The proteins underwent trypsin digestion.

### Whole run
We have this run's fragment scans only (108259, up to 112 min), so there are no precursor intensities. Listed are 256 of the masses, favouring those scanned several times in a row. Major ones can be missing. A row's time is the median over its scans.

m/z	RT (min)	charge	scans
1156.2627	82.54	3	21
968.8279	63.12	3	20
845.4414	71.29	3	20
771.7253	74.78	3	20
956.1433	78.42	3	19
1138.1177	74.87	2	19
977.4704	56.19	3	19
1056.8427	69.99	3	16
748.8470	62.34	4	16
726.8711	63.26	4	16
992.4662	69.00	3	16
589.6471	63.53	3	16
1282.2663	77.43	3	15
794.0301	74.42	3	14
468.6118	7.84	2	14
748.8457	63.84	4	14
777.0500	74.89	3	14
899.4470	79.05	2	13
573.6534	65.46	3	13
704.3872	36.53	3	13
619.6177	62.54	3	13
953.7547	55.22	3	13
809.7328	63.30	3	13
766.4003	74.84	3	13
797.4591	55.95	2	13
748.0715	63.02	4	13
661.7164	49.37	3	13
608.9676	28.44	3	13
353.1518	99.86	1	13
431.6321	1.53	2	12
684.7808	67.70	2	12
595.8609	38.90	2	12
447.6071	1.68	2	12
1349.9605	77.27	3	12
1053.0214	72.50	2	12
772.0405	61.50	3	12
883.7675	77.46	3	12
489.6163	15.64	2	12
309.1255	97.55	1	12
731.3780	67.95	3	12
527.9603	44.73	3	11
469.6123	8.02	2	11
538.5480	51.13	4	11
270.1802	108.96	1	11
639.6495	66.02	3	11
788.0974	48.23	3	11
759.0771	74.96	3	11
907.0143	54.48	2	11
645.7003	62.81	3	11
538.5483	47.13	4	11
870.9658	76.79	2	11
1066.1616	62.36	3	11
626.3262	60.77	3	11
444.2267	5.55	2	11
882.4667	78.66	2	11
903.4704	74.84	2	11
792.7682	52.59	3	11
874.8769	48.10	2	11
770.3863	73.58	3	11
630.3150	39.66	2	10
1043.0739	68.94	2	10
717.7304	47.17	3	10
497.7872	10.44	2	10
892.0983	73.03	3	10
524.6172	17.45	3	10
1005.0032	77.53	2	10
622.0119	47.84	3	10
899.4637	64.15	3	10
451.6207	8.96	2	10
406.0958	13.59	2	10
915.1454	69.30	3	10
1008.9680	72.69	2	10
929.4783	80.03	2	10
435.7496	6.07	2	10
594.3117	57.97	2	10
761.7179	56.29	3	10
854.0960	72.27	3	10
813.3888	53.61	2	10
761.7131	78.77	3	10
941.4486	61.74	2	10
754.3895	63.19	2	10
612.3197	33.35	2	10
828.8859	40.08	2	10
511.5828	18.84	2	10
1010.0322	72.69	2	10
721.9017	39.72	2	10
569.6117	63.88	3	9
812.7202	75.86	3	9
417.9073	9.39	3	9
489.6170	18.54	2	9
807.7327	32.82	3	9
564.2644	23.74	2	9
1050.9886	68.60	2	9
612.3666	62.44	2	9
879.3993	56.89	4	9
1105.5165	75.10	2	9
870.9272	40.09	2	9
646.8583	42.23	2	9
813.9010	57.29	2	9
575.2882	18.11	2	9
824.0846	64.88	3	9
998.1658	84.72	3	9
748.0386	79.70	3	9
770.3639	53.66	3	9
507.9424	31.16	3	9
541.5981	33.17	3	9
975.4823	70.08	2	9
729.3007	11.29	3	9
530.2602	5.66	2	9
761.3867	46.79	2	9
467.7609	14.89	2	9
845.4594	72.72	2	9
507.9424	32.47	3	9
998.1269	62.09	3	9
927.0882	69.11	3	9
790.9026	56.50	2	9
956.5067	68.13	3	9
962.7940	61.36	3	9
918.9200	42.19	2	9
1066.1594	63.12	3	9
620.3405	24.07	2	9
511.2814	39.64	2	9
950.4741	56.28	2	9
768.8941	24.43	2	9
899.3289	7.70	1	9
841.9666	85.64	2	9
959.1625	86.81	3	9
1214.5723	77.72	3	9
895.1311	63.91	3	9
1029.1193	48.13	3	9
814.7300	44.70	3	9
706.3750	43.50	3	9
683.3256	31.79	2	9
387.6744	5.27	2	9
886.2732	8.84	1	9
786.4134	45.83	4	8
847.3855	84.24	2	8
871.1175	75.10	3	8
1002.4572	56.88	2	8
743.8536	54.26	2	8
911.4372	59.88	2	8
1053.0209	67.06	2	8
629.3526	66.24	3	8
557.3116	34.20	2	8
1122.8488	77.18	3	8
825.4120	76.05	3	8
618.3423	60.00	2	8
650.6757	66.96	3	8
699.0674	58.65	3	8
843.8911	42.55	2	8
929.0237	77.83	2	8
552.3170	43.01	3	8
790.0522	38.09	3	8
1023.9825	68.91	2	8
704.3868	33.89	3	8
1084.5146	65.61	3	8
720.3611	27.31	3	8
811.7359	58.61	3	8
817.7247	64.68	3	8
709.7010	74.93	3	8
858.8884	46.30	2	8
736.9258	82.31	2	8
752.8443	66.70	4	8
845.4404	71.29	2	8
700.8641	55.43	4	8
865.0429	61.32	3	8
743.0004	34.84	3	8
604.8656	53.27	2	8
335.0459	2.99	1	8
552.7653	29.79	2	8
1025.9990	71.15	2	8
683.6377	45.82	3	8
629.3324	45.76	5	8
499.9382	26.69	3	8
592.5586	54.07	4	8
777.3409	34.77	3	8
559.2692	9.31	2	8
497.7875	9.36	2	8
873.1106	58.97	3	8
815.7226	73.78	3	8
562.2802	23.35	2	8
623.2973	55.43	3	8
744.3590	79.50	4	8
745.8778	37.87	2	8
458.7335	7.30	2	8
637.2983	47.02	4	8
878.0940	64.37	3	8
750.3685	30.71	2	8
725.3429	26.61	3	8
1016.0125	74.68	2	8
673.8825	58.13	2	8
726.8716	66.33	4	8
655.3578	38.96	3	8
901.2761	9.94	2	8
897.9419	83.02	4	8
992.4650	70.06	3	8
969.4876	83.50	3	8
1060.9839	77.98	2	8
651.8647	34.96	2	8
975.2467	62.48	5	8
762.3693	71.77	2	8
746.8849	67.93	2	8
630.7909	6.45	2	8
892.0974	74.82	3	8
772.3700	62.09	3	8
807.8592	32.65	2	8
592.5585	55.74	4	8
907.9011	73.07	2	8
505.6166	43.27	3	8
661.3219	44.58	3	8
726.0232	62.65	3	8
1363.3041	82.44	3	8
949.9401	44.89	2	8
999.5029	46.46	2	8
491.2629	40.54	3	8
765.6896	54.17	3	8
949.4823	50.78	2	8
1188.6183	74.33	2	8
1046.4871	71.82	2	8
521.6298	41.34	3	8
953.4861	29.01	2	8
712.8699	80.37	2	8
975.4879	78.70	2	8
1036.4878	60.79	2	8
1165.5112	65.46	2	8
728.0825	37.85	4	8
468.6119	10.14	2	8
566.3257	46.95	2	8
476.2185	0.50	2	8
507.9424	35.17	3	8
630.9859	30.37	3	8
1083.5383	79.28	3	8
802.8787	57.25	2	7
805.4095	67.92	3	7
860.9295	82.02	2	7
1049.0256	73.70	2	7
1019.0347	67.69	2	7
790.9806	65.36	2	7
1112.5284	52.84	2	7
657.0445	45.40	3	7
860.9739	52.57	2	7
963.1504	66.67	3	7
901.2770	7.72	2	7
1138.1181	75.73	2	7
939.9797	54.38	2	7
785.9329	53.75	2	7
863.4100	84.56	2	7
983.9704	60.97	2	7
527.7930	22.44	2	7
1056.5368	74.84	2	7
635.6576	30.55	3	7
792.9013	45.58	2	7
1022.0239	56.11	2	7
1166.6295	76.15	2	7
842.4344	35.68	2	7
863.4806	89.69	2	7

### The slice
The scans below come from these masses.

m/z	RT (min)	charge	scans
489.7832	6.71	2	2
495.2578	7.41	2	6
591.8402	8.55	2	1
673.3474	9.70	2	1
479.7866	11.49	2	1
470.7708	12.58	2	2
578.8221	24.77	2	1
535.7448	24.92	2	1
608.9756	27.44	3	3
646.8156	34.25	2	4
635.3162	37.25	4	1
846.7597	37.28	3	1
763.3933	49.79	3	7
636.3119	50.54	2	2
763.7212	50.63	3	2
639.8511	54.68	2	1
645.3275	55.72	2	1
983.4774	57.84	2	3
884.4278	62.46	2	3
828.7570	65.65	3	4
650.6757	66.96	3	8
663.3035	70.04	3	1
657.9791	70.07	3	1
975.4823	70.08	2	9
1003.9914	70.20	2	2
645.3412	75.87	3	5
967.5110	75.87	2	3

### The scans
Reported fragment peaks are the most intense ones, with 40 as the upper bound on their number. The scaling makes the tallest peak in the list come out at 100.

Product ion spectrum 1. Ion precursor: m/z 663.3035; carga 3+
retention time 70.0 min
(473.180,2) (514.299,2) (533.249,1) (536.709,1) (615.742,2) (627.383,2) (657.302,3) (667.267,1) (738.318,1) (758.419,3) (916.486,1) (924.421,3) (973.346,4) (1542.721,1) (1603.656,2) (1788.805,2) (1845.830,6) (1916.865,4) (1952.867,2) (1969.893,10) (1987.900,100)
Proposed peptide: AAGSDLQYEVGTMIEIPR and a calcium ion in place of two protons (+37.947 Da), position not fixed by the fragments
Chance of being right: 90%
Annotation: [(514.30, "y(4)"), (627.38, "y(5)"), (657.30, "precursor-H2O 3+"), (758.42, "y(6)"), (916.49, "y(8)"), (973.35, "b(9)"), (1603.66, "b(15)"), (1788.81, "y(15)"), (1845.83, "y(16)"), (1916.87, "y(17)"), (1987.90, "precursor")]

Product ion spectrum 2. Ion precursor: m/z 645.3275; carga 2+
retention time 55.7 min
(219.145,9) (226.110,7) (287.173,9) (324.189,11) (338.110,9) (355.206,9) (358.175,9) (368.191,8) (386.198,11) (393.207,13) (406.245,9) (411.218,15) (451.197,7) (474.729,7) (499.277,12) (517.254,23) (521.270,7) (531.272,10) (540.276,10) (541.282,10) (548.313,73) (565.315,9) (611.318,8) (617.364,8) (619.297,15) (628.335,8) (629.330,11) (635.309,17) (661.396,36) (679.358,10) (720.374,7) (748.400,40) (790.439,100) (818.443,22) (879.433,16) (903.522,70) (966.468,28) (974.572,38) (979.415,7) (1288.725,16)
Proposed peptide: (-17.03)-QVISMLNDMKK
Chance of being right: 99%
Annotation: [(324.19, "b(3)"), (393.21, "b(4)-H2O"), (406.25, "y(3)"), (411.22, "b(4)"), (474.73, "y(8)-H2O 2+"), (521.27, "y(4)"), (531.27, "y(9)-H2O 2+"), (540.28, "y(9) 2+"), (635.31, "y(5)"), (748.40, "y(6)"), (879.43, "y(7)"), (966.47, "y(8)")]
Further peaks fit a co-eluting peptide: AAATALEIPLYR, 2+, precursor 644.86. Ions: b(5) 386.20, y(4) 548.31, y(5) 661.40, y(6) 790.44, y(7) 903.52

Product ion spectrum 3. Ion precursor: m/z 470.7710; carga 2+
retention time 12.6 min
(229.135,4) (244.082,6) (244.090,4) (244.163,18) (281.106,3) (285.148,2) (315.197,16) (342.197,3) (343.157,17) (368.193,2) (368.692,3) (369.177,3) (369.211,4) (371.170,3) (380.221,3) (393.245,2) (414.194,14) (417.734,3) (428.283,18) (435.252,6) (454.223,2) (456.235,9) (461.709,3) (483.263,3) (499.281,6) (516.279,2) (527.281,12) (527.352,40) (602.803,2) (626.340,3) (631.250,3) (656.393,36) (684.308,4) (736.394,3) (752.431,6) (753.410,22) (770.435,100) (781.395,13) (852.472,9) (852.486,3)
Proposed peptide: AVNEVIAPK
Chance of being right: 99%
Annotation: [(244.09, "internal-NE"), (244.16, "y(2)"), (315.20, "y(3)"), (342.20, "internal-EVI"), (343.16, "internal-VNE"), (414.19, "b(4)"), (428.28, "y(4)"), (435.25, "y(8) 2+"), (527.35, "y(5)"), (626.34, "b(6)"), (656.39, "y(6)"), (752.43, "y(7)-H2O"), (753.41, "y(7)-NH3"), (770.44, "y(7)"), (852.47, "y(8)-NH3")]

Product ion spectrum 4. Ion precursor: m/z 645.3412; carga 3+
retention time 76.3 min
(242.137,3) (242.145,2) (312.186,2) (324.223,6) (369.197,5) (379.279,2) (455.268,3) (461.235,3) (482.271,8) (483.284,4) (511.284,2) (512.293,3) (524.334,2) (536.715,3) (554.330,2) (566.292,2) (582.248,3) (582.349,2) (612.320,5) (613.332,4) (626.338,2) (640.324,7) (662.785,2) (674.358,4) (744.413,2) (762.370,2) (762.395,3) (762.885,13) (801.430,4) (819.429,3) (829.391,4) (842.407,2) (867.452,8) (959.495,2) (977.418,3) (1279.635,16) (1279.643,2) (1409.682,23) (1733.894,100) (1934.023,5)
Proposed peptide: VTPLLMYSDLGYVIHGR
Chance of being right: 90%
Annotation: [(369.20, "y(3)"), (455.27, "internal-PLLM"), (524.33, "b(5)"), (612.32, "y(16) 3+"), (640.32, "y(11) 2+"), (744.41, "y(6)"), (762.40, "y(13) 2+"), (801.43, "y(7)"), (867.45, "y(15) 2+"), (1279.64, "y(11)"), (1733.89, "y(15)"), (1934.02, "precursor")]

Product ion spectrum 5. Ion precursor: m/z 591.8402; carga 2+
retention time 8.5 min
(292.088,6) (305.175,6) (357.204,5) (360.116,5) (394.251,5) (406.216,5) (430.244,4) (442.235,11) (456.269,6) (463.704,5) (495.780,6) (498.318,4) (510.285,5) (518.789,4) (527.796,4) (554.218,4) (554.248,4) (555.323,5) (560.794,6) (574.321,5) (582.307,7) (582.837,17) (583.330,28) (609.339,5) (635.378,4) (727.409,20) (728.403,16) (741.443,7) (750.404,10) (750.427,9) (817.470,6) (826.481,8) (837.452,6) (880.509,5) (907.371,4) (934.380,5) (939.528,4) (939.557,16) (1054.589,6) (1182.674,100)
Proposed peptide: KDIVTALHSAK
Chance of being right: 98%
Annotation: [(305.18, "y(6)-NH3 2+"), (442.24, "y(4)"), (510.29, "b(10)-NH3 2+"), (518.79, "b(10) 2+"), (527.80, "y(10) 2+"), (555.32, "y(5)"), (582.84, "precursor-H2O 2+"), (583.33, "precursor-NH3 2+"), (609.34, "y(6)-NH3"), (727.41, "y(7)"), (741.44, "b(7)"), (826.48, "y(8)"), (939.56, "y(9)"), (1054.59, "y(10)"), (1182.67, "precursor")]

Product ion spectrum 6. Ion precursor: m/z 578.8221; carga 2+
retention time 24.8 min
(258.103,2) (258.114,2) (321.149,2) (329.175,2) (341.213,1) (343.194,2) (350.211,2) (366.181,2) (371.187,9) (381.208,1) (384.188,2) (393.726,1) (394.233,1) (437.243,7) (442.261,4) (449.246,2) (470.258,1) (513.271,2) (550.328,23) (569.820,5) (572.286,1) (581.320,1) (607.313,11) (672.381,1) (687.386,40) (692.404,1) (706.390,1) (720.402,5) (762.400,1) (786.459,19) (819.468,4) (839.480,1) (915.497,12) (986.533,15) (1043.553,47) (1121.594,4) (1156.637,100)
Proposed peptide: LGAEVHIVYR
Chance of being right: 99%
Annotation: [(321.15, "y(2)-NH3"), (343.19, "a(4)"), (371.19, "b(4)"), (393.73, "y(6) 2+"), (437.24, "y(3)"), (442.26, "a(5)"), (449.25, "y(7)-H2O 2+"), (470.26, "b(5)"), (513.27, "y(9)-H2O 2+"), (550.33, "y(4)"), (569.82, "precursor-H2O 2+"), (607.31, "b(6)"), (687.39, "y(5)"), (692.40, "a(7)"), (720.40, "b(7)"), (786.46, "y(6)"), (819.47, "b(8)"), (915.50, "y(7)"), (986.53, "y(8)"), (1043.55, "y(9)"), (1156.64, "precursor")]

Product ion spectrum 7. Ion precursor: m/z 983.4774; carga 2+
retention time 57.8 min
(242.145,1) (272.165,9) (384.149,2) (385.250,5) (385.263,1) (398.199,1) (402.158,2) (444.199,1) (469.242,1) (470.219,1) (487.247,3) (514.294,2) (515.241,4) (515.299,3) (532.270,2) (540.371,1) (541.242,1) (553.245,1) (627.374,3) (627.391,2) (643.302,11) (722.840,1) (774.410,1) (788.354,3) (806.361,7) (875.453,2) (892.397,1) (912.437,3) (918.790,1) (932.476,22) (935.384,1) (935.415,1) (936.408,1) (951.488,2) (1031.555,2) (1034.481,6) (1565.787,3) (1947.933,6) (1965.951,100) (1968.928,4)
Proposed peptide: AAGSDLQYEVGTM(+15.99)IEIPR
Chance of being right: 99%
Annotation: [(272.17, "y(2)"), (384.15, "b(5)-H2O"), (385.25, "y(3)"), (402.16, "b(5)"), (487.25, "a(6)"), (514.29, "y(4)"), (515.24, "b(6)"), (627.37, "y(5)"), (643.30, "b(7)"), (774.41, "y(6)"), (788.35, "b(8)-H2O"), (806.36, "b(8)"), (875.45, "y(7)"), (912.44, "y(16) 2+"), (932.48, "y(8)"), (935.42, "b(9)"), (1031.56, "y(9)"), (1034.48, "b(10)"), (1965.95, "precursor")]

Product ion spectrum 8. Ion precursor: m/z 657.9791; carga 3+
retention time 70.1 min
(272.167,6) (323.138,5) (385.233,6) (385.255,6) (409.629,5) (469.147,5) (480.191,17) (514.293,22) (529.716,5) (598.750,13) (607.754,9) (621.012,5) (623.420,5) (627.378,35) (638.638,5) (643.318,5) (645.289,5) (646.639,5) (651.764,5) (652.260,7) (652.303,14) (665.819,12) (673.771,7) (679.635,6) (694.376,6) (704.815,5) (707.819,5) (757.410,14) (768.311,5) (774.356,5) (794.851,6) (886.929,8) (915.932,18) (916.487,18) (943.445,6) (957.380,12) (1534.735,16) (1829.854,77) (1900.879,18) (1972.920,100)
Compared with scan 7, the neutral mass is about 5.98 Da heavier. Shared peaks include that scan's y(2), y(3), y(4) and y(5).
Proposed peptide: AAGSDLQYEVGTMIEIPR, carrying a sodium ion in place of a proton (+21.982 Da) at an undetermined site
Chance of being right: 90%
Annotation: [(272.17, "y(2)"), (385.26, "y(3)"), (514.29, "y(4)"), (627.38, "y(5)"), (652.30, "precursor-NH3 3+"), (886.93, "y(15) 2+"), (916.49, "y(8)"), (957.38, "b(9)"), (1829.85, "y(16)"), (1900.88, "y(17)")]

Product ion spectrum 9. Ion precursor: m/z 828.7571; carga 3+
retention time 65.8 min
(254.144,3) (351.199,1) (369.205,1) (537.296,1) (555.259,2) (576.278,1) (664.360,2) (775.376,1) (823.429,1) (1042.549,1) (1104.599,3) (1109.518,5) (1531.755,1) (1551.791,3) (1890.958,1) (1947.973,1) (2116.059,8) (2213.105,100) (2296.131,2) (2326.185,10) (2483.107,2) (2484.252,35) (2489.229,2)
Proposed peptide: ASLPPAGDILPNKTPC(+57.02)YITGWGR
Chance of being right: 90%
Annotation: [(254.14, "b(3)-H2O"), (351.20, "b(4)-H2O"), (369.21, "b(4)"), (537.30, "b(6)"), (555.26, "y(9) 2+"), (576.28, "y(5)"), (775.38, "y(13) 2+"), (1109.52, "y(9)"), (1531.76, "y(13)-H2O"), (1890.96, "y(16)"), (1947.97, "y(17)"), (2116.06, "y(19)"), (2213.11, "y(20)"), (2326.19, "y(21)"), (2484.25, "precursor")]

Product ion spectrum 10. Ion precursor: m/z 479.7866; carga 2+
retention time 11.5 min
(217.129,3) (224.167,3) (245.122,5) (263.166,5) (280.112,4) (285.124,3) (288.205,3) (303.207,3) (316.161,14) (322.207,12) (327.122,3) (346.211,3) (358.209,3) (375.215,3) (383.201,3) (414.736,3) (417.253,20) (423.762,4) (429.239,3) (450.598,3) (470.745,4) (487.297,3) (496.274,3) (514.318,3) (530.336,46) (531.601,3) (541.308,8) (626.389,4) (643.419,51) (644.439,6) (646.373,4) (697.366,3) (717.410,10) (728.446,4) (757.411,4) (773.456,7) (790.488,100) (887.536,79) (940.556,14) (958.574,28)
Proposed peptide: APFIINKR
Chance of being right: 90%
Annotation: [(316.16, "b(3)"), (358.21, "internal-PFI"), (417.25, "y(3)"), (530.34, "y(4)"), (626.39, "y(5)-NH3"), (643.42, "y(5)"), (773.46, "y(6)-NH3"), (790.49, "y(6)"), (887.54, "y(7)"), (958.57, "precursor")]

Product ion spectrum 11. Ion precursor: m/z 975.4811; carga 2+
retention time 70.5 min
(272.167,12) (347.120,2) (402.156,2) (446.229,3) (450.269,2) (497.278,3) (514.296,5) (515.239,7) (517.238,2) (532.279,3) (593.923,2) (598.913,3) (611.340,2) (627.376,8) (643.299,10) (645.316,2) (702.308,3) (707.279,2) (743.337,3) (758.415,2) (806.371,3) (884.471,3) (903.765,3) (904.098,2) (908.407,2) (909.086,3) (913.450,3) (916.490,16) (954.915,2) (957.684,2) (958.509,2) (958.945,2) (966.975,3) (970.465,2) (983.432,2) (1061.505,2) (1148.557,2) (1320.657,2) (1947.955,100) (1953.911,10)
Relative to scan 7, the neutral mass is about 15.99 Da lighter. Recurring here: scan 7's b(5), b(6), b(7), b(8), y(2), y(4) and y(5). Moved by the same mass: scan 7's y(6) to 758.42, y(8) to 916.49.
Proposed peptide: AAGSDLQYEVGTMIEIPR
Chance of being right: 99%
Annotation: [(272.17, "y(2)"), (402.16, "b(5)"), (497.28, "y(4)-NH3"), (514.30, "y(4)"), (515.24, "b(6)"), (627.38, "y(5)"), (643.30, "b(7)"), (645.32, "y(11)-H2O 2+"), (758.42, "y(6)"), (806.37, "b(8)"), (916.49, "y(8)"), (966.98, "precursor-NH3 2+")]

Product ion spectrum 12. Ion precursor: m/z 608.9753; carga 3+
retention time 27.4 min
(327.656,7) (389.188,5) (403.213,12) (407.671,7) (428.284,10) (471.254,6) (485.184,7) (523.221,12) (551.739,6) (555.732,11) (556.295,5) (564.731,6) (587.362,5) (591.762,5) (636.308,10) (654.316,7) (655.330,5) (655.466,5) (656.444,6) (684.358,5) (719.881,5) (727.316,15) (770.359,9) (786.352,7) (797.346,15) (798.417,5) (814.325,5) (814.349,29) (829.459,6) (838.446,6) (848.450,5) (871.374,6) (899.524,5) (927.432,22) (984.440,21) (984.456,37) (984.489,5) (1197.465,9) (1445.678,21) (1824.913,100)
Proposed peptide: not identified

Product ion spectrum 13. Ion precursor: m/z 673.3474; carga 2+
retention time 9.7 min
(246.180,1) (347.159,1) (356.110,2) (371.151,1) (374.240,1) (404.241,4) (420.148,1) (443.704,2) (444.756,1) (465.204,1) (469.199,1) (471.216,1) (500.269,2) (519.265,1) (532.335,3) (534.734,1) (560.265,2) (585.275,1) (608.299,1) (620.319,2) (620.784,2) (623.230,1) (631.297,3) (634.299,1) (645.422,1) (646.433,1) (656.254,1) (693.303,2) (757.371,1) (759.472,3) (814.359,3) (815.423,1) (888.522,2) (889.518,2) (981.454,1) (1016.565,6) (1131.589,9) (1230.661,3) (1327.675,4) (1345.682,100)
Proposed peptide: DVDQENLKGTVK
Chance of being right: 99%
Annotation: [(246.18, "y(2)"), (404.24, "y(4)"), (444.76, "y(8) 2+"), (500.27, "y(9)-NH3 2+"), (532.34, "y(5)"), (645.42, "y(6)"), (759.47, "y(7)"), (814.36, "b(7)"), (888.52, "y(8)"), (889.52, "y(8) M+1"), (981.45, "b(9)-H2O"), (1016.57, "y(9)"), (1131.59, "y(10)"), (1230.66, "y(11)"), (1345.68, "precursor")]

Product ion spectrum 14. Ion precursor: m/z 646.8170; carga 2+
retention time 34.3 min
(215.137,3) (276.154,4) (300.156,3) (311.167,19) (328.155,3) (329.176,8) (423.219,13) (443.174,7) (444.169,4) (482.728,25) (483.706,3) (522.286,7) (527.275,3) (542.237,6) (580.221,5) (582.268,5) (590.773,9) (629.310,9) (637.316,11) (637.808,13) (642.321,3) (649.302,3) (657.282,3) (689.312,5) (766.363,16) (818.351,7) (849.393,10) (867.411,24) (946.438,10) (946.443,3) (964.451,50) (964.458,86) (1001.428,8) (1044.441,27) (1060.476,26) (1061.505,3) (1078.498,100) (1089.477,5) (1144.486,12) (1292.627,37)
Proposed peptide: LTNPTEDVFEK
Chance of being right: 99%
Annotation: [(215.14, "b(2)"), (276.15, "y(2)"), (311.17, "b(3)-H2O"), (329.18, "b(3)"), (423.22, "y(3)"), (443.17, "internal-PTED"), (482.73, "y(8) 2+"), (522.29, "y(4)"), (527.28, "b(5)"), (542.24, "internal-PTEDV"), (637.32, "y(5)"), (637.81, "precursor-H2O 2+"), (689.31, "internal-PTEDVF"), (766.36, "y(6)"), (849.39, "y(7)-H2O"), (867.41, "y(7)"), (946.44, "y(8)-H2O"), (964.46, "y(8)"), (1060.48, "y(9)-H2O"), (1078.50, "y(9)"), (1292.63, "precursor")]

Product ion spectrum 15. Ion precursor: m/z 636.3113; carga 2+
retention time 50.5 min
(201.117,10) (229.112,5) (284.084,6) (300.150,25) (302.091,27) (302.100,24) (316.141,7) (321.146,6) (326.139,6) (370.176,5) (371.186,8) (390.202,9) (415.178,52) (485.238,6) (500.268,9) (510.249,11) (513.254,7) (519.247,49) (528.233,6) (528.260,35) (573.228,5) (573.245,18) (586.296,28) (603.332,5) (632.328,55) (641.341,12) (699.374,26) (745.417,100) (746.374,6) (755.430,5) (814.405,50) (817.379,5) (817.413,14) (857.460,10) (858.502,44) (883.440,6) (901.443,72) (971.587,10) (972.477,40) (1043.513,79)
Proposed peptide: DIAASDITFYR
Chance of being right: 99%
Annotation: [(300.15, "b(3)"), (371.19, "b(4)"), (513.25, "y(9)-H2O 2+"), (573.25, "b(6)"), (586.30, "y(4)"), (699.37, "y(5)"), (814.41, "y(6)"), (883.44, "y(7)-H2O"), (901.44, "y(7)"), (972.48, "y(8)"), (1043.51, "y(9)")]

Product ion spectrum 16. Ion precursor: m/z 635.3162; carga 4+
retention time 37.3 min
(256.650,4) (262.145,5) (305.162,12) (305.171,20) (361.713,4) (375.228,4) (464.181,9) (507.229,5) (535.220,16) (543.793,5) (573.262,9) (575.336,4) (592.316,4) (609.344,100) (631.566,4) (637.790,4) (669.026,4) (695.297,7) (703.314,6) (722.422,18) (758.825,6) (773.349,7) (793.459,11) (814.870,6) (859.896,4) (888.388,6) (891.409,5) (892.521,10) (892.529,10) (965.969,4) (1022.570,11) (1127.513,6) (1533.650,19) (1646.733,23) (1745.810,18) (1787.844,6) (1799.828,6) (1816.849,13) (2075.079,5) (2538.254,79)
Proposed peptide: (-17.03)-QNTHAPAANKEEDSGIVAIPHLSR
Chance of being right: 99%
Annotation: [(256.65, "y(4) 2+"), (262.15, "y(2)"), (305.17, "y(5) 2+"), (361.71, "y(6) 2+"), (375.23, "y(3)"), (464.18, "b(4)"), (507.23, "a(5)"), (535.22, "b(5)"), (573.26, "b(11) 2+"), (575.34, "y(11) 2+"), (592.32, "y(5)-NH3"), (609.34, "y(5)"), (637.79, "b(12) 2+"), (695.30, "b(13) 2+"), (703.31, "b(7)"), (722.42, "y(6)"), (758.83, "b(15)-NH3 2+"), (793.46, "y(7)"), (814.87, "b(16)-H2O 2+"), (888.39, "b(9)"), (892.53, "y(8)"), (1127.51, "b(11)-H2O"), (1533.65, "b(15)"), (1646.73, "b(16)"), (1745.81, "b(17)"), (1799.83, "b(18)-NH3"), (1816.85, "b(18)"), (2075.08, "y(20)"), (2538.25, "precursor")]

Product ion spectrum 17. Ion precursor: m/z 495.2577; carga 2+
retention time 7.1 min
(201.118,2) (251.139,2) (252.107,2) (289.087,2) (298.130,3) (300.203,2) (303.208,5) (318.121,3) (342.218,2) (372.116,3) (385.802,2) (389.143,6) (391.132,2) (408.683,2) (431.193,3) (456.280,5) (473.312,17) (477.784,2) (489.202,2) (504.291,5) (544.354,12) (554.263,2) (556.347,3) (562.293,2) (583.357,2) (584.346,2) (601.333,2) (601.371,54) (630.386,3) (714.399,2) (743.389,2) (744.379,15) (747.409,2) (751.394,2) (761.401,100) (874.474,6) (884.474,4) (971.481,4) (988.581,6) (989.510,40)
Proposed peptide: DLC(+57.02)GAGLKR
Chance of being right: 99%
Annotation: [(201.12, "a(2)"), (303.21, "y(2)"), (389.14, "b(3)"), (456.28, "y(4)-NH3"), (473.31, "y(4)"), (544.35, "y(5)"), (584.35, "y(6)-NH3"), (601.37, "y(6)"), (744.38, "y(7)-NH3"), (761.40, "y(7)"), (874.47, "y(8)"), (989.51, "precursor")]

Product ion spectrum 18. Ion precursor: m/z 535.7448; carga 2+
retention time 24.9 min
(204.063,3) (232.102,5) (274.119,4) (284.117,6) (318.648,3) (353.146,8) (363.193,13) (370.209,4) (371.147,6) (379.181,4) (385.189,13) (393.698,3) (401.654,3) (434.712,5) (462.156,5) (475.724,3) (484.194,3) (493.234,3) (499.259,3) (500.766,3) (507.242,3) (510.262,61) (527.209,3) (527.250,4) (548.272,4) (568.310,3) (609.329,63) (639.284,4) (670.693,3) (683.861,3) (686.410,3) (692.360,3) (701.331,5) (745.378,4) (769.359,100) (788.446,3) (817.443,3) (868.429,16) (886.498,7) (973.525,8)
Proposed peptide: DSVC(+57.02)VFSTR
Chance of being right: 99%
Annotation: [(284.12, "b(3)-H2O"), (363.19, "y(3)"), (385.19, "y(6) 2+"), (434.71, "y(7) 2+"), (462.16, "b(4)"), (493.23, "y(4)-NH3"), (510.26, "y(4)"), (609.33, "y(5)"), (769.36, "y(6)"), (868.43, "y(7)")]

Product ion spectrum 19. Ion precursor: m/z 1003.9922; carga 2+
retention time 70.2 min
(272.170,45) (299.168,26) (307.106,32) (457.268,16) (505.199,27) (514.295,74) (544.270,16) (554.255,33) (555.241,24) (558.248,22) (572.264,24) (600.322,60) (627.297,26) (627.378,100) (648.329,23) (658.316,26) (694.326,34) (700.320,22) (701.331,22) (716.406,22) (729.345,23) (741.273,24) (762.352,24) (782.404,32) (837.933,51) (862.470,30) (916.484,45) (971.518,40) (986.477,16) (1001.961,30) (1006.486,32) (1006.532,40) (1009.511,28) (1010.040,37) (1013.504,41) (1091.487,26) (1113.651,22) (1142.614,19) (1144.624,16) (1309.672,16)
Proposed peptide: (+57.02)-AAGSDLQYEVGTMIEIPR
Chance of being right: 30%
Alternatives: another sequence or form, probability 70%
Annotation: [(272.17, "y(2)"), (514.30, "y(4)"), (544.27, "a(6)"), (554.26, "b(6)-H2O"), (572.26, "b(6)"), (627.38, "y(5)"), (700.32, "b(7)"), (916.48, "y(8)"), (1091.49, "b(10)")]

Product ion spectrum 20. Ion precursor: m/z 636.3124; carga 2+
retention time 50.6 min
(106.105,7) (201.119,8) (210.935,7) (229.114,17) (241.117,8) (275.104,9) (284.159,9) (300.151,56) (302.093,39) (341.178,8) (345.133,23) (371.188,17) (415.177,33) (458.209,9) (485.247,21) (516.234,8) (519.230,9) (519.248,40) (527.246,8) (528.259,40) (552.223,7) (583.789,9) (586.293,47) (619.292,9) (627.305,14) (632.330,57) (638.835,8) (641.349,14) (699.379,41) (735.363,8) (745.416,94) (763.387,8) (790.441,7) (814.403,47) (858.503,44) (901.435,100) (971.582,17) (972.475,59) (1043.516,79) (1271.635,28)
The same precursor as scan 15 and at about the same time. Shared peaks include that scan's b(3), b(4), y(4), y(5), y(6), y(7), y(8) and y(9).
Proposed peptide: DIAASDITFYR
Chance of being right: 99%
Annotation: [(201.12, "a(2)"), (229.11, "b(2)"), (300.15, "b(3)"), (371.19, "b(4)"), (485.25, "y(3)"), (586.29, "y(4)"), (627.31, "precursor-H2O 2+"), (699.38, "y(5)"), (814.40, "y(6)"), (901.44, "y(7)"), (972.48, "y(8)"), (1043.52, "y(9)")]

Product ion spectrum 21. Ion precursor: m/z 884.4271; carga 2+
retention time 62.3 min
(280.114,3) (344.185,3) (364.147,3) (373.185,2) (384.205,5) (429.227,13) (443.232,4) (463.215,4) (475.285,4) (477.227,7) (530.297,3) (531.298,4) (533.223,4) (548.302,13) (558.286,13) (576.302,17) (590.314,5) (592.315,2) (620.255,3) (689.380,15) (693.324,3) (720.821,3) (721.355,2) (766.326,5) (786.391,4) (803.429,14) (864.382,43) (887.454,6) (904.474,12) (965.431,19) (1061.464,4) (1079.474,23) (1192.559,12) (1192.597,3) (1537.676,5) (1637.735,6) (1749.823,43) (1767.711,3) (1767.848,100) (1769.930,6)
Proposed peptide: IVDTFLNTPFSNDER
Chance of being right: 99%
Annotation: [(364.15, "internal-DTF"), (429.23, "b(4)"), (463.22, "internal-VDTF"), (533.22, "y(4)"), (548.30, "a(5)"), (558.29, "b(5)-H2O"), (576.30, "b(5)"), (620.26, "y(5)"), (689.38, "b(6)"), (786.39, "b(7)-NH3"), (803.43, "b(7)"), (864.38, "y(7)"), (887.45, "b(8)-NH3"), (904.47, "b(8)"), (965.43, "y(8)"), (1061.46, "y(9)-H2O"), (1079.47, "y(9)"), (1192.56, "y(10)"), (1537.68, "y(13)-H2O"), (1637.74, "y(14)-NH3"), (1767.85, "precursor")]

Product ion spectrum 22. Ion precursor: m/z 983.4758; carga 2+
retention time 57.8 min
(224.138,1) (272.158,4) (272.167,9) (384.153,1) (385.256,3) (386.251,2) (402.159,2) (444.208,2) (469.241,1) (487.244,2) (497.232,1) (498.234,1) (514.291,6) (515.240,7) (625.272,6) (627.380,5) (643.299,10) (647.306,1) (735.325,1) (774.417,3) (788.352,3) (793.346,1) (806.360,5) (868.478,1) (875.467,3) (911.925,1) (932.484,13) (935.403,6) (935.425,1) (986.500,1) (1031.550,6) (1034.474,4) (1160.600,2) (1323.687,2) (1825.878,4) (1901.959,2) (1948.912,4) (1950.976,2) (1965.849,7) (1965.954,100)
Same precursor as scan 7 and at about the same time. Shared peaks include that scan's y(2), y(3), y(4), y(5), y(6), y(7), y(8) and y(9).
Proposed peptide: AAGSDLQYEVGTM(+15.99)IEIPR
Chance of being right: 99%
Annotation: [(272.17, "y(2)"), (384.15, "b(5)-H2O"), (385.26, "y(3)"), (402.16, "b(5)"), (444.21, "internal-SDLQ"), (497.23, "b(6)-H2O"), (514.29, "y(4)"), (515.24, "b(6)"), (627.38, "y(5)"), (643.30, "b(7)"), (774.42, "y(6)"), (788.35, "b(8)-H2O"), (806.36, "b(8)"), (875.47, "y(7)"), (932.48, "y(8)"), (935.40, "b(9)"), (1031.55, "y(9)"), (1034.47, "b(10)"), (1160.60, "y(10)"), (1323.69, "y(11)"), (1965.95, "precursor")]

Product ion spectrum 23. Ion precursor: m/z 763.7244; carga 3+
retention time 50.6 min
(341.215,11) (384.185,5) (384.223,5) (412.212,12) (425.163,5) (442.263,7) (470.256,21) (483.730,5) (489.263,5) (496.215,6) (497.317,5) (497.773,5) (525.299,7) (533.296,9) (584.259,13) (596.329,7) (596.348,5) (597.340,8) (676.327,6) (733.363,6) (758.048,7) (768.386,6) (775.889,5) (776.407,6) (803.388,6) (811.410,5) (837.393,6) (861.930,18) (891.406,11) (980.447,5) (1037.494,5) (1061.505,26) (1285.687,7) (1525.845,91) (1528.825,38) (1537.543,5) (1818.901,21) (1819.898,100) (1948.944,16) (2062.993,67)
Proposed peptide: IINEPTAAALAYGLDNEKEQ(+0.98)K
Chance of being right: 85%
Alternatives: IINEPTAAALAYGLDN(+0.98)EKEQK, probability 10%
Annotation for the leading candidate: [(341.22, "b(3)"), (442.26, "a(4)"), (470.26, "b(4)"), (525.30, "internal-PTAAAL"), (533.30, "y(4)"), (758.05, "precursor-NH3 3+"), (775.89, "y(14) 2+"), (811.41, "y(15) 2+"), (861.93, "y(16) 2+"), (891.41, "y(7)"), (1061.51, "y(9)"), (1285.69, "b(13)"), (1819.90, "y(17)"), (1948.94, "y(18)"), (2062.99, "y(19)")]

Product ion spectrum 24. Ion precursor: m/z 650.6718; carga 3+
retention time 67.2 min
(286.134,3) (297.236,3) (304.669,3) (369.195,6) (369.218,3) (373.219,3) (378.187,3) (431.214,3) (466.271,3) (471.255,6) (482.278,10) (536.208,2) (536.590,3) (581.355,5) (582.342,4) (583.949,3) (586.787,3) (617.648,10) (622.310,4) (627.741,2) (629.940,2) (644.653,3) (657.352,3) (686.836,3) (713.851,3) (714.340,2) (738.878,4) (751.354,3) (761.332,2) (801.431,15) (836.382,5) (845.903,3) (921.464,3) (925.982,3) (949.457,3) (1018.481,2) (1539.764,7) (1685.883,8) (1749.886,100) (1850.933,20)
Against scan 4, the neutral mass is about 15.99 Da heavier. Shared peaks include that scan's y(3) and y(7). Moved by the same mass, divided by the ion's charge: scan 4's y(15) to 1749.89, y(16) 3+ to 617.65.
Proposed peptide: VTPLLM(+15.99)YSDLGYVIHGR
Chance of being right: 99%
Annotation: [(369.20, "y(3)"), (482.28, "y(4)"), (581.36, "y(5)"), (617.65, "y(16) 3+"), (713.85, "y(12) 2+"), (801.43, "y(7)"), (921.46, "b(8)"), (925.98, "y(16) 2+"), (1018.48, "b(9)-H2O"), (1539.76, "y(13)"), (1685.88, "y(15)-CH4SO"), (1749.89, "y(15)"), (1850.93, "y(16)")]

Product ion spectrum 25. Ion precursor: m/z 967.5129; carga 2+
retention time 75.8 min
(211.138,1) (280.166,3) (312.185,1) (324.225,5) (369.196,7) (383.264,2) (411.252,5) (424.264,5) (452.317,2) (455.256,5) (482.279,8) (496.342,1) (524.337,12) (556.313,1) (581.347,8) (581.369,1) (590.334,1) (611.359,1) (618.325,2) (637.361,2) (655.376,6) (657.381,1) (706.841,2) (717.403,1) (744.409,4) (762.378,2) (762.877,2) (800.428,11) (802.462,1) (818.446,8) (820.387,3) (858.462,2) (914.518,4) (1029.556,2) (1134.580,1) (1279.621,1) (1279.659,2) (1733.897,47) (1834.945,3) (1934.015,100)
The same neutral mass as scan 4, in a different charge state. The peaks in common include scan 4's b(5), y(3), y(6), y(11), y(13) 2+ and y(15).
Proposed peptide: VTPLLMYSDLGYVIHGR
Chance of being right: 99%
Annotation: [(280.17, "b(3)-H2O"), (324.23, "internal-PLL"), (369.20, "y(3)"), (383.26, "a(4)"), (411.25, "b(4)"), (482.28, "y(4)"), (496.34, "a(5)"), (524.34, "b(5)"), (581.35, "y(5)"), (618.33, "internal-PLLMY"), (637.36, "b(6)-H2O"), (655.38, "b(6)"), (744.41, "y(6)"), (762.38, "y(13) 2+"), (762.88, "y(13) 2+ M+1"), (800.43, "b(7)-H2O"), (818.45, "b(7)"), (858.46, "y(15)-H2O 2+"), (914.52, "y(8)"), (1029.56, "y(9)"), (1279.66, "y(11)"), (1733.90, "y(15)"), (1834.95, "y(16)"), (1934.02, "precursor")]

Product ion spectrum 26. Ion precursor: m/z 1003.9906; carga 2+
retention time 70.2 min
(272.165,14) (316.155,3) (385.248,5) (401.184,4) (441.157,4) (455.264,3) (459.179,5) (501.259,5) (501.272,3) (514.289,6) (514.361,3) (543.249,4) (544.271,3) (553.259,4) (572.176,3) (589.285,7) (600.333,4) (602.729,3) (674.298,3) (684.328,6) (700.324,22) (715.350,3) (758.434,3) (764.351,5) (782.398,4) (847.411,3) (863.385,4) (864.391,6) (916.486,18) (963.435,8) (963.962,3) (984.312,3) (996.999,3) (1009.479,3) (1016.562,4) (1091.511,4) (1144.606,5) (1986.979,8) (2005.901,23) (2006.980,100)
Proposed peptide: (+57.02)-AAGSDLQYEVGTMIEIPR
Chance of being right: 40%
Alternatives: another sequence or form, probability 60%
Annotation: [(272.17, "y(2)"), (385.25, "y(3)"), (459.18, "b(5)"), (514.29, "y(4)"), (700.32, "b(7)"), (758.43, "y(6)"), (863.39, "b(8)"), (916.49, "y(8)"), (1091.51, "b(10)"), (1144.61, "y(10)"), (2006.98, "precursor")]

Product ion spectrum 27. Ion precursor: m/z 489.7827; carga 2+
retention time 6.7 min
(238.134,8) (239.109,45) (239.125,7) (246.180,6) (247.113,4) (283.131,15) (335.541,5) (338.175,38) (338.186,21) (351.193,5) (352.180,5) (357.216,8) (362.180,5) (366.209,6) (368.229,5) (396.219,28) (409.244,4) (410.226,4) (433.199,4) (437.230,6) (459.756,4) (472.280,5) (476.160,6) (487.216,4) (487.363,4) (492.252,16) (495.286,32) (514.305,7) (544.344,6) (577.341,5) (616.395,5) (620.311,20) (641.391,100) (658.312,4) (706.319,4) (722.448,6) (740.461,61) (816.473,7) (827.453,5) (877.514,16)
Proposed peptide: THVPGQIVK
Chance of being right: 99%
Annotation: [(239.11, "b(2)"), (246.18, "y(2)"), (338.19, "b(3)"), (396.22, "internal-PGQI"), (492.25, "b(5)"), (495.29, "internal-PGQIV"), (544.34, "y(5)"), (620.31, "b(6)"), (641.39, "y(6)"), (740.46, "y(7)"), (877.51, "y(8)")]

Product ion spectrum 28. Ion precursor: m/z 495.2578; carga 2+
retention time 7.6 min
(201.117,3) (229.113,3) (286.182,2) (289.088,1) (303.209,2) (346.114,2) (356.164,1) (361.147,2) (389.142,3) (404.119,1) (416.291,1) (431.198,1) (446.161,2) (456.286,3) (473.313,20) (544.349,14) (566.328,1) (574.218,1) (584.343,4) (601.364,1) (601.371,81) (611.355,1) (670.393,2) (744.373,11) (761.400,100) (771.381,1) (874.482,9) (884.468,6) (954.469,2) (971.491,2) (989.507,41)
The same precursor as scan 17 and at about the same time. Recurring here: that scan's b(3), y(2), y(4), y(5), y(6), y(7) and y(8).
Proposed peptide: DLC(+57.02)GAGLKR
Chance of being right: 99%
Annotation: [(201.12, "a(2)"), (229.11, "b(2)"), (286.18, "y(2)-NH3"), (303.21, "y(2)"), (346.11, "internal-C(+57.02)GAG"), (361.15, "a(3)"), (389.14, "b(3)"), (416.29, "y(3)"), (446.16, "b(4)"), (456.29, "y(4)-NH3"), (473.31, "y(4)"), (544.35, "y(5)"), (574.22, "b(6)"), (584.34, "y(6)-NH3"), (601.37, "y(6)"), (744.37, "y(7)-NH3"), (761.40, "y(7)"), (874.48, "y(8)"), (989.51, "precursor")]

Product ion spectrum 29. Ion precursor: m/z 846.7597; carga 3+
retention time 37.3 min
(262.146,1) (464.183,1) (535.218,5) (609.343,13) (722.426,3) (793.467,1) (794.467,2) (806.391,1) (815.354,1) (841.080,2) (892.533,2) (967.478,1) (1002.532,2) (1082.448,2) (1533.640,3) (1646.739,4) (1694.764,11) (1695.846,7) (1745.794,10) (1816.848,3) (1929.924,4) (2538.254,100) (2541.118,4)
The same neutral mass as scan 16, in a different charge state and at about the same time. The peaks in common include scan 16's b(16), b(17), b(18), y(2), y(5), y(6), y(7) and y(8).
Proposed peptide: (-17.03)-QNTHAPAANKEEDSGIVAIPHLSR
Chance of being right: 90%
Annotation: [(262.15, "y(2)"), (464.18, "b(4)"), (535.22, "b(5)"), (609.34, "y(5)"), (722.43, "y(6)"), (793.47, "y(7)"), (815.35, "b(16)-NH3 2+"), (841.08, "precursor-NH3 3+"), (892.53, "y(8)"), (1002.53, "y(19) 2+"), (1533.64, "b(15)"), (1646.74, "b(16)"), (1745.79, "b(17)"), (1816.85, "b(18)"), (1929.92, "b(19)"), (2538.25, "precursor")]

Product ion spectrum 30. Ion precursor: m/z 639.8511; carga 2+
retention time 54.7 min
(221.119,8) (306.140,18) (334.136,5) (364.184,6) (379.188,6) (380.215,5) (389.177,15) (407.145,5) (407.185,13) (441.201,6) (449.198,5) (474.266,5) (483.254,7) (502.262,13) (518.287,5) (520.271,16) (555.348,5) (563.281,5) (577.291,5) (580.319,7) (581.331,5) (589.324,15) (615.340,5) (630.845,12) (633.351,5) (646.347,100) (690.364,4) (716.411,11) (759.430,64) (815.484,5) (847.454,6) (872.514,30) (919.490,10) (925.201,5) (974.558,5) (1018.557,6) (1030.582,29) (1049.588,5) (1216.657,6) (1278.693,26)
Proposed peptide: TFGTILGAEITR
Chance of being right: 99%
Annotation: [(306.14, "b(3)"), (380.22, "y(7) 2+"), (389.18, "b(4)-H2O"), (407.19, "b(4)"), (502.26, "b(5)-H2O"), (518.29, "y(4)"), (520.27, "b(5)"), (580.32, "y(11)-H2O 2+"), (589.32, "y(5)"), (615.34, "b(6)-H2O"), (630.85, "precursor-H2O 2+"), (633.35, "b(6)"), (646.35, "y(6)"), (690.36, "b(7)"), (759.43, "y(7)"), (872.51, "y(8)"), (1030.58, "y(10)"), (1278.69, "precursor")]

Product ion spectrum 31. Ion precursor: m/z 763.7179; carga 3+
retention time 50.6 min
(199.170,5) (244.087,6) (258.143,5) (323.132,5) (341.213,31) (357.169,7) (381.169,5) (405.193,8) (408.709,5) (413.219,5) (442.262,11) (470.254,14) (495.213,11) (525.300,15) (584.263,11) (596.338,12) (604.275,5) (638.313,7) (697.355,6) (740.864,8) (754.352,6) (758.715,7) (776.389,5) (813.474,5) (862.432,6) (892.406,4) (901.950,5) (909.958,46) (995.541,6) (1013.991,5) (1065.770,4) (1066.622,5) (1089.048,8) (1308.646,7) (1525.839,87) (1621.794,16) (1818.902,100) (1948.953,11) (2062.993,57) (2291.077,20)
Proposed peptide: IINEPTAAALAYGLDNEKEQK picked at isotope +1
Chance of being right: 35%
Alternatives: IINEPTAAALAYGLDNEKEQ(+0.98)K, probability 15%; another sequence or form, probability 50%
Annotation for the leading candidate: [(258.14, "y(2)-NH3"), (341.21, "b(3)"), (470.25, "b(4)"), (525.30, "internal-PTAAAL"), (909.96, "y(17) 2+"), (1818.90, "y(17)")]

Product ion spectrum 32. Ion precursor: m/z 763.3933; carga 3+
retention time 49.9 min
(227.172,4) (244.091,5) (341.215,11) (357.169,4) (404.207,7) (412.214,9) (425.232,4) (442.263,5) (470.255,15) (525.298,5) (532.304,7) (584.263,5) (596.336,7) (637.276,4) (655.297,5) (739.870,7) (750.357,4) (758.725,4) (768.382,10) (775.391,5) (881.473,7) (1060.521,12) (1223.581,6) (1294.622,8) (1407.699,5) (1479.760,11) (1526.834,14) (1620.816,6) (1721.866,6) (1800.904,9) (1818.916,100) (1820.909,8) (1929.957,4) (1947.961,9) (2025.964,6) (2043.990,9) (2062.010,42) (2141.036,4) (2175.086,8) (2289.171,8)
Against scan 23, the neutral mass is about 0.99 Da lighter. The peaks in common include scan 23's b(3) and b(4). Shifted by that mass: that scan's y(4) to 532.30, y(9) to 1060.52, y(17) to 1818.92, y(18) to 1947.96, y(19) to 2062.01.
Proposed peptide: IINEPTAAALAYGLDNEKEQK
Chance of being right: 99%
Annotation: [(227.17, "b(2)"), (244.09, "internal-NE"), (341.22, "b(3)"), (404.21, "y(3)"), (412.21, "internal-PTAAA"), (442.26, "a(4)"), (470.26, "b(4)"), (525.30, "internal-PTAAAL"), (532.30, "y(4)"), (739.87, "y(13) 2+"), (775.39, "y(6)"), (881.47, "b(9)"), (1060.52, "y(9)"), (1223.58, "y(10)"), (1294.62, "y(11)"), (1407.70, "y(12)"), (1620.82, "y(15)"), (1721.87, "y(16)"), (1800.90, "y(17)-H2O"), (1818.92, "y(17)"), (1929.96, "y(18)-H2O"), (1947.96, "y(18)"), (2043.99, "y(19)-H2O"), (2062.01, "y(19)"), (2175.09, "y(20)")]

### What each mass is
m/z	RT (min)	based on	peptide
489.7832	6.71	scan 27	THVPGQIVK
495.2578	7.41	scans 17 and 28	DLC(+57.02)GAGLKR
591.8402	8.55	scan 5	KDIVTALHSAK
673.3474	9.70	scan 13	DVDQENLKGTVK
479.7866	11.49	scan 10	APFIINKR
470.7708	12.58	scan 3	AVNEVIAPK
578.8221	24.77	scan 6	LGAEVHIVYR
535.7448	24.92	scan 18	DSVC(+57.02)VFSTR
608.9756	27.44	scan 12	unknown
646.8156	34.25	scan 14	LTNPTEDVFEK
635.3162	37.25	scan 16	(-17.03)-QNTHAPAANKEEDSGIVAIPHLSR
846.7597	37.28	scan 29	(-17.03)-QNTHAPAANKEEDSGIVAIPHLSR
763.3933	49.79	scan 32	IINEPTAAALAYGLDNEKEQK
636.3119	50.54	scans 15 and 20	DIAASDITFYR
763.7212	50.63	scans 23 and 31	IINEPTAAALAYGLDNEKEQ(+0.98)K (site uncertain)
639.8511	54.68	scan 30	TFGTILGAEITR
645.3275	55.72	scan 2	(-17.03)-QVISMLNDMKK
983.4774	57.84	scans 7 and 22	AAGSDLQYEVGTM(+15.99)IEIPR
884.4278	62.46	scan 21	IVDTFLNTPFSNDER
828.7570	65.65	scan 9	ASLPPAGDILPNKTPC(+57.02)YITGWGR
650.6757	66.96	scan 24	VTPLLM(+15.99)YSDLGYVIHGR
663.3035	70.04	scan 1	AAGSDLQYEVGTMIEIPR + a calcium ion in place of two protons (+37.947 Da) (site open)
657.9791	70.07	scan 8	AAGSDLQYEVGTMIEIPR + a sodium ion in place of a proton (+21.982 Da) (site open)
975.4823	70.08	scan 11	AAGSDLQYEVGTMIEIPR
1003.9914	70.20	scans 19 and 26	(+57.02)-AAGSDLQYEVGTMIEIPR (only a guess)
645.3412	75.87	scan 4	VTPLLMYSDLGYVIHGR
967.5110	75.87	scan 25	VTPLLMYSDLGYVIHGR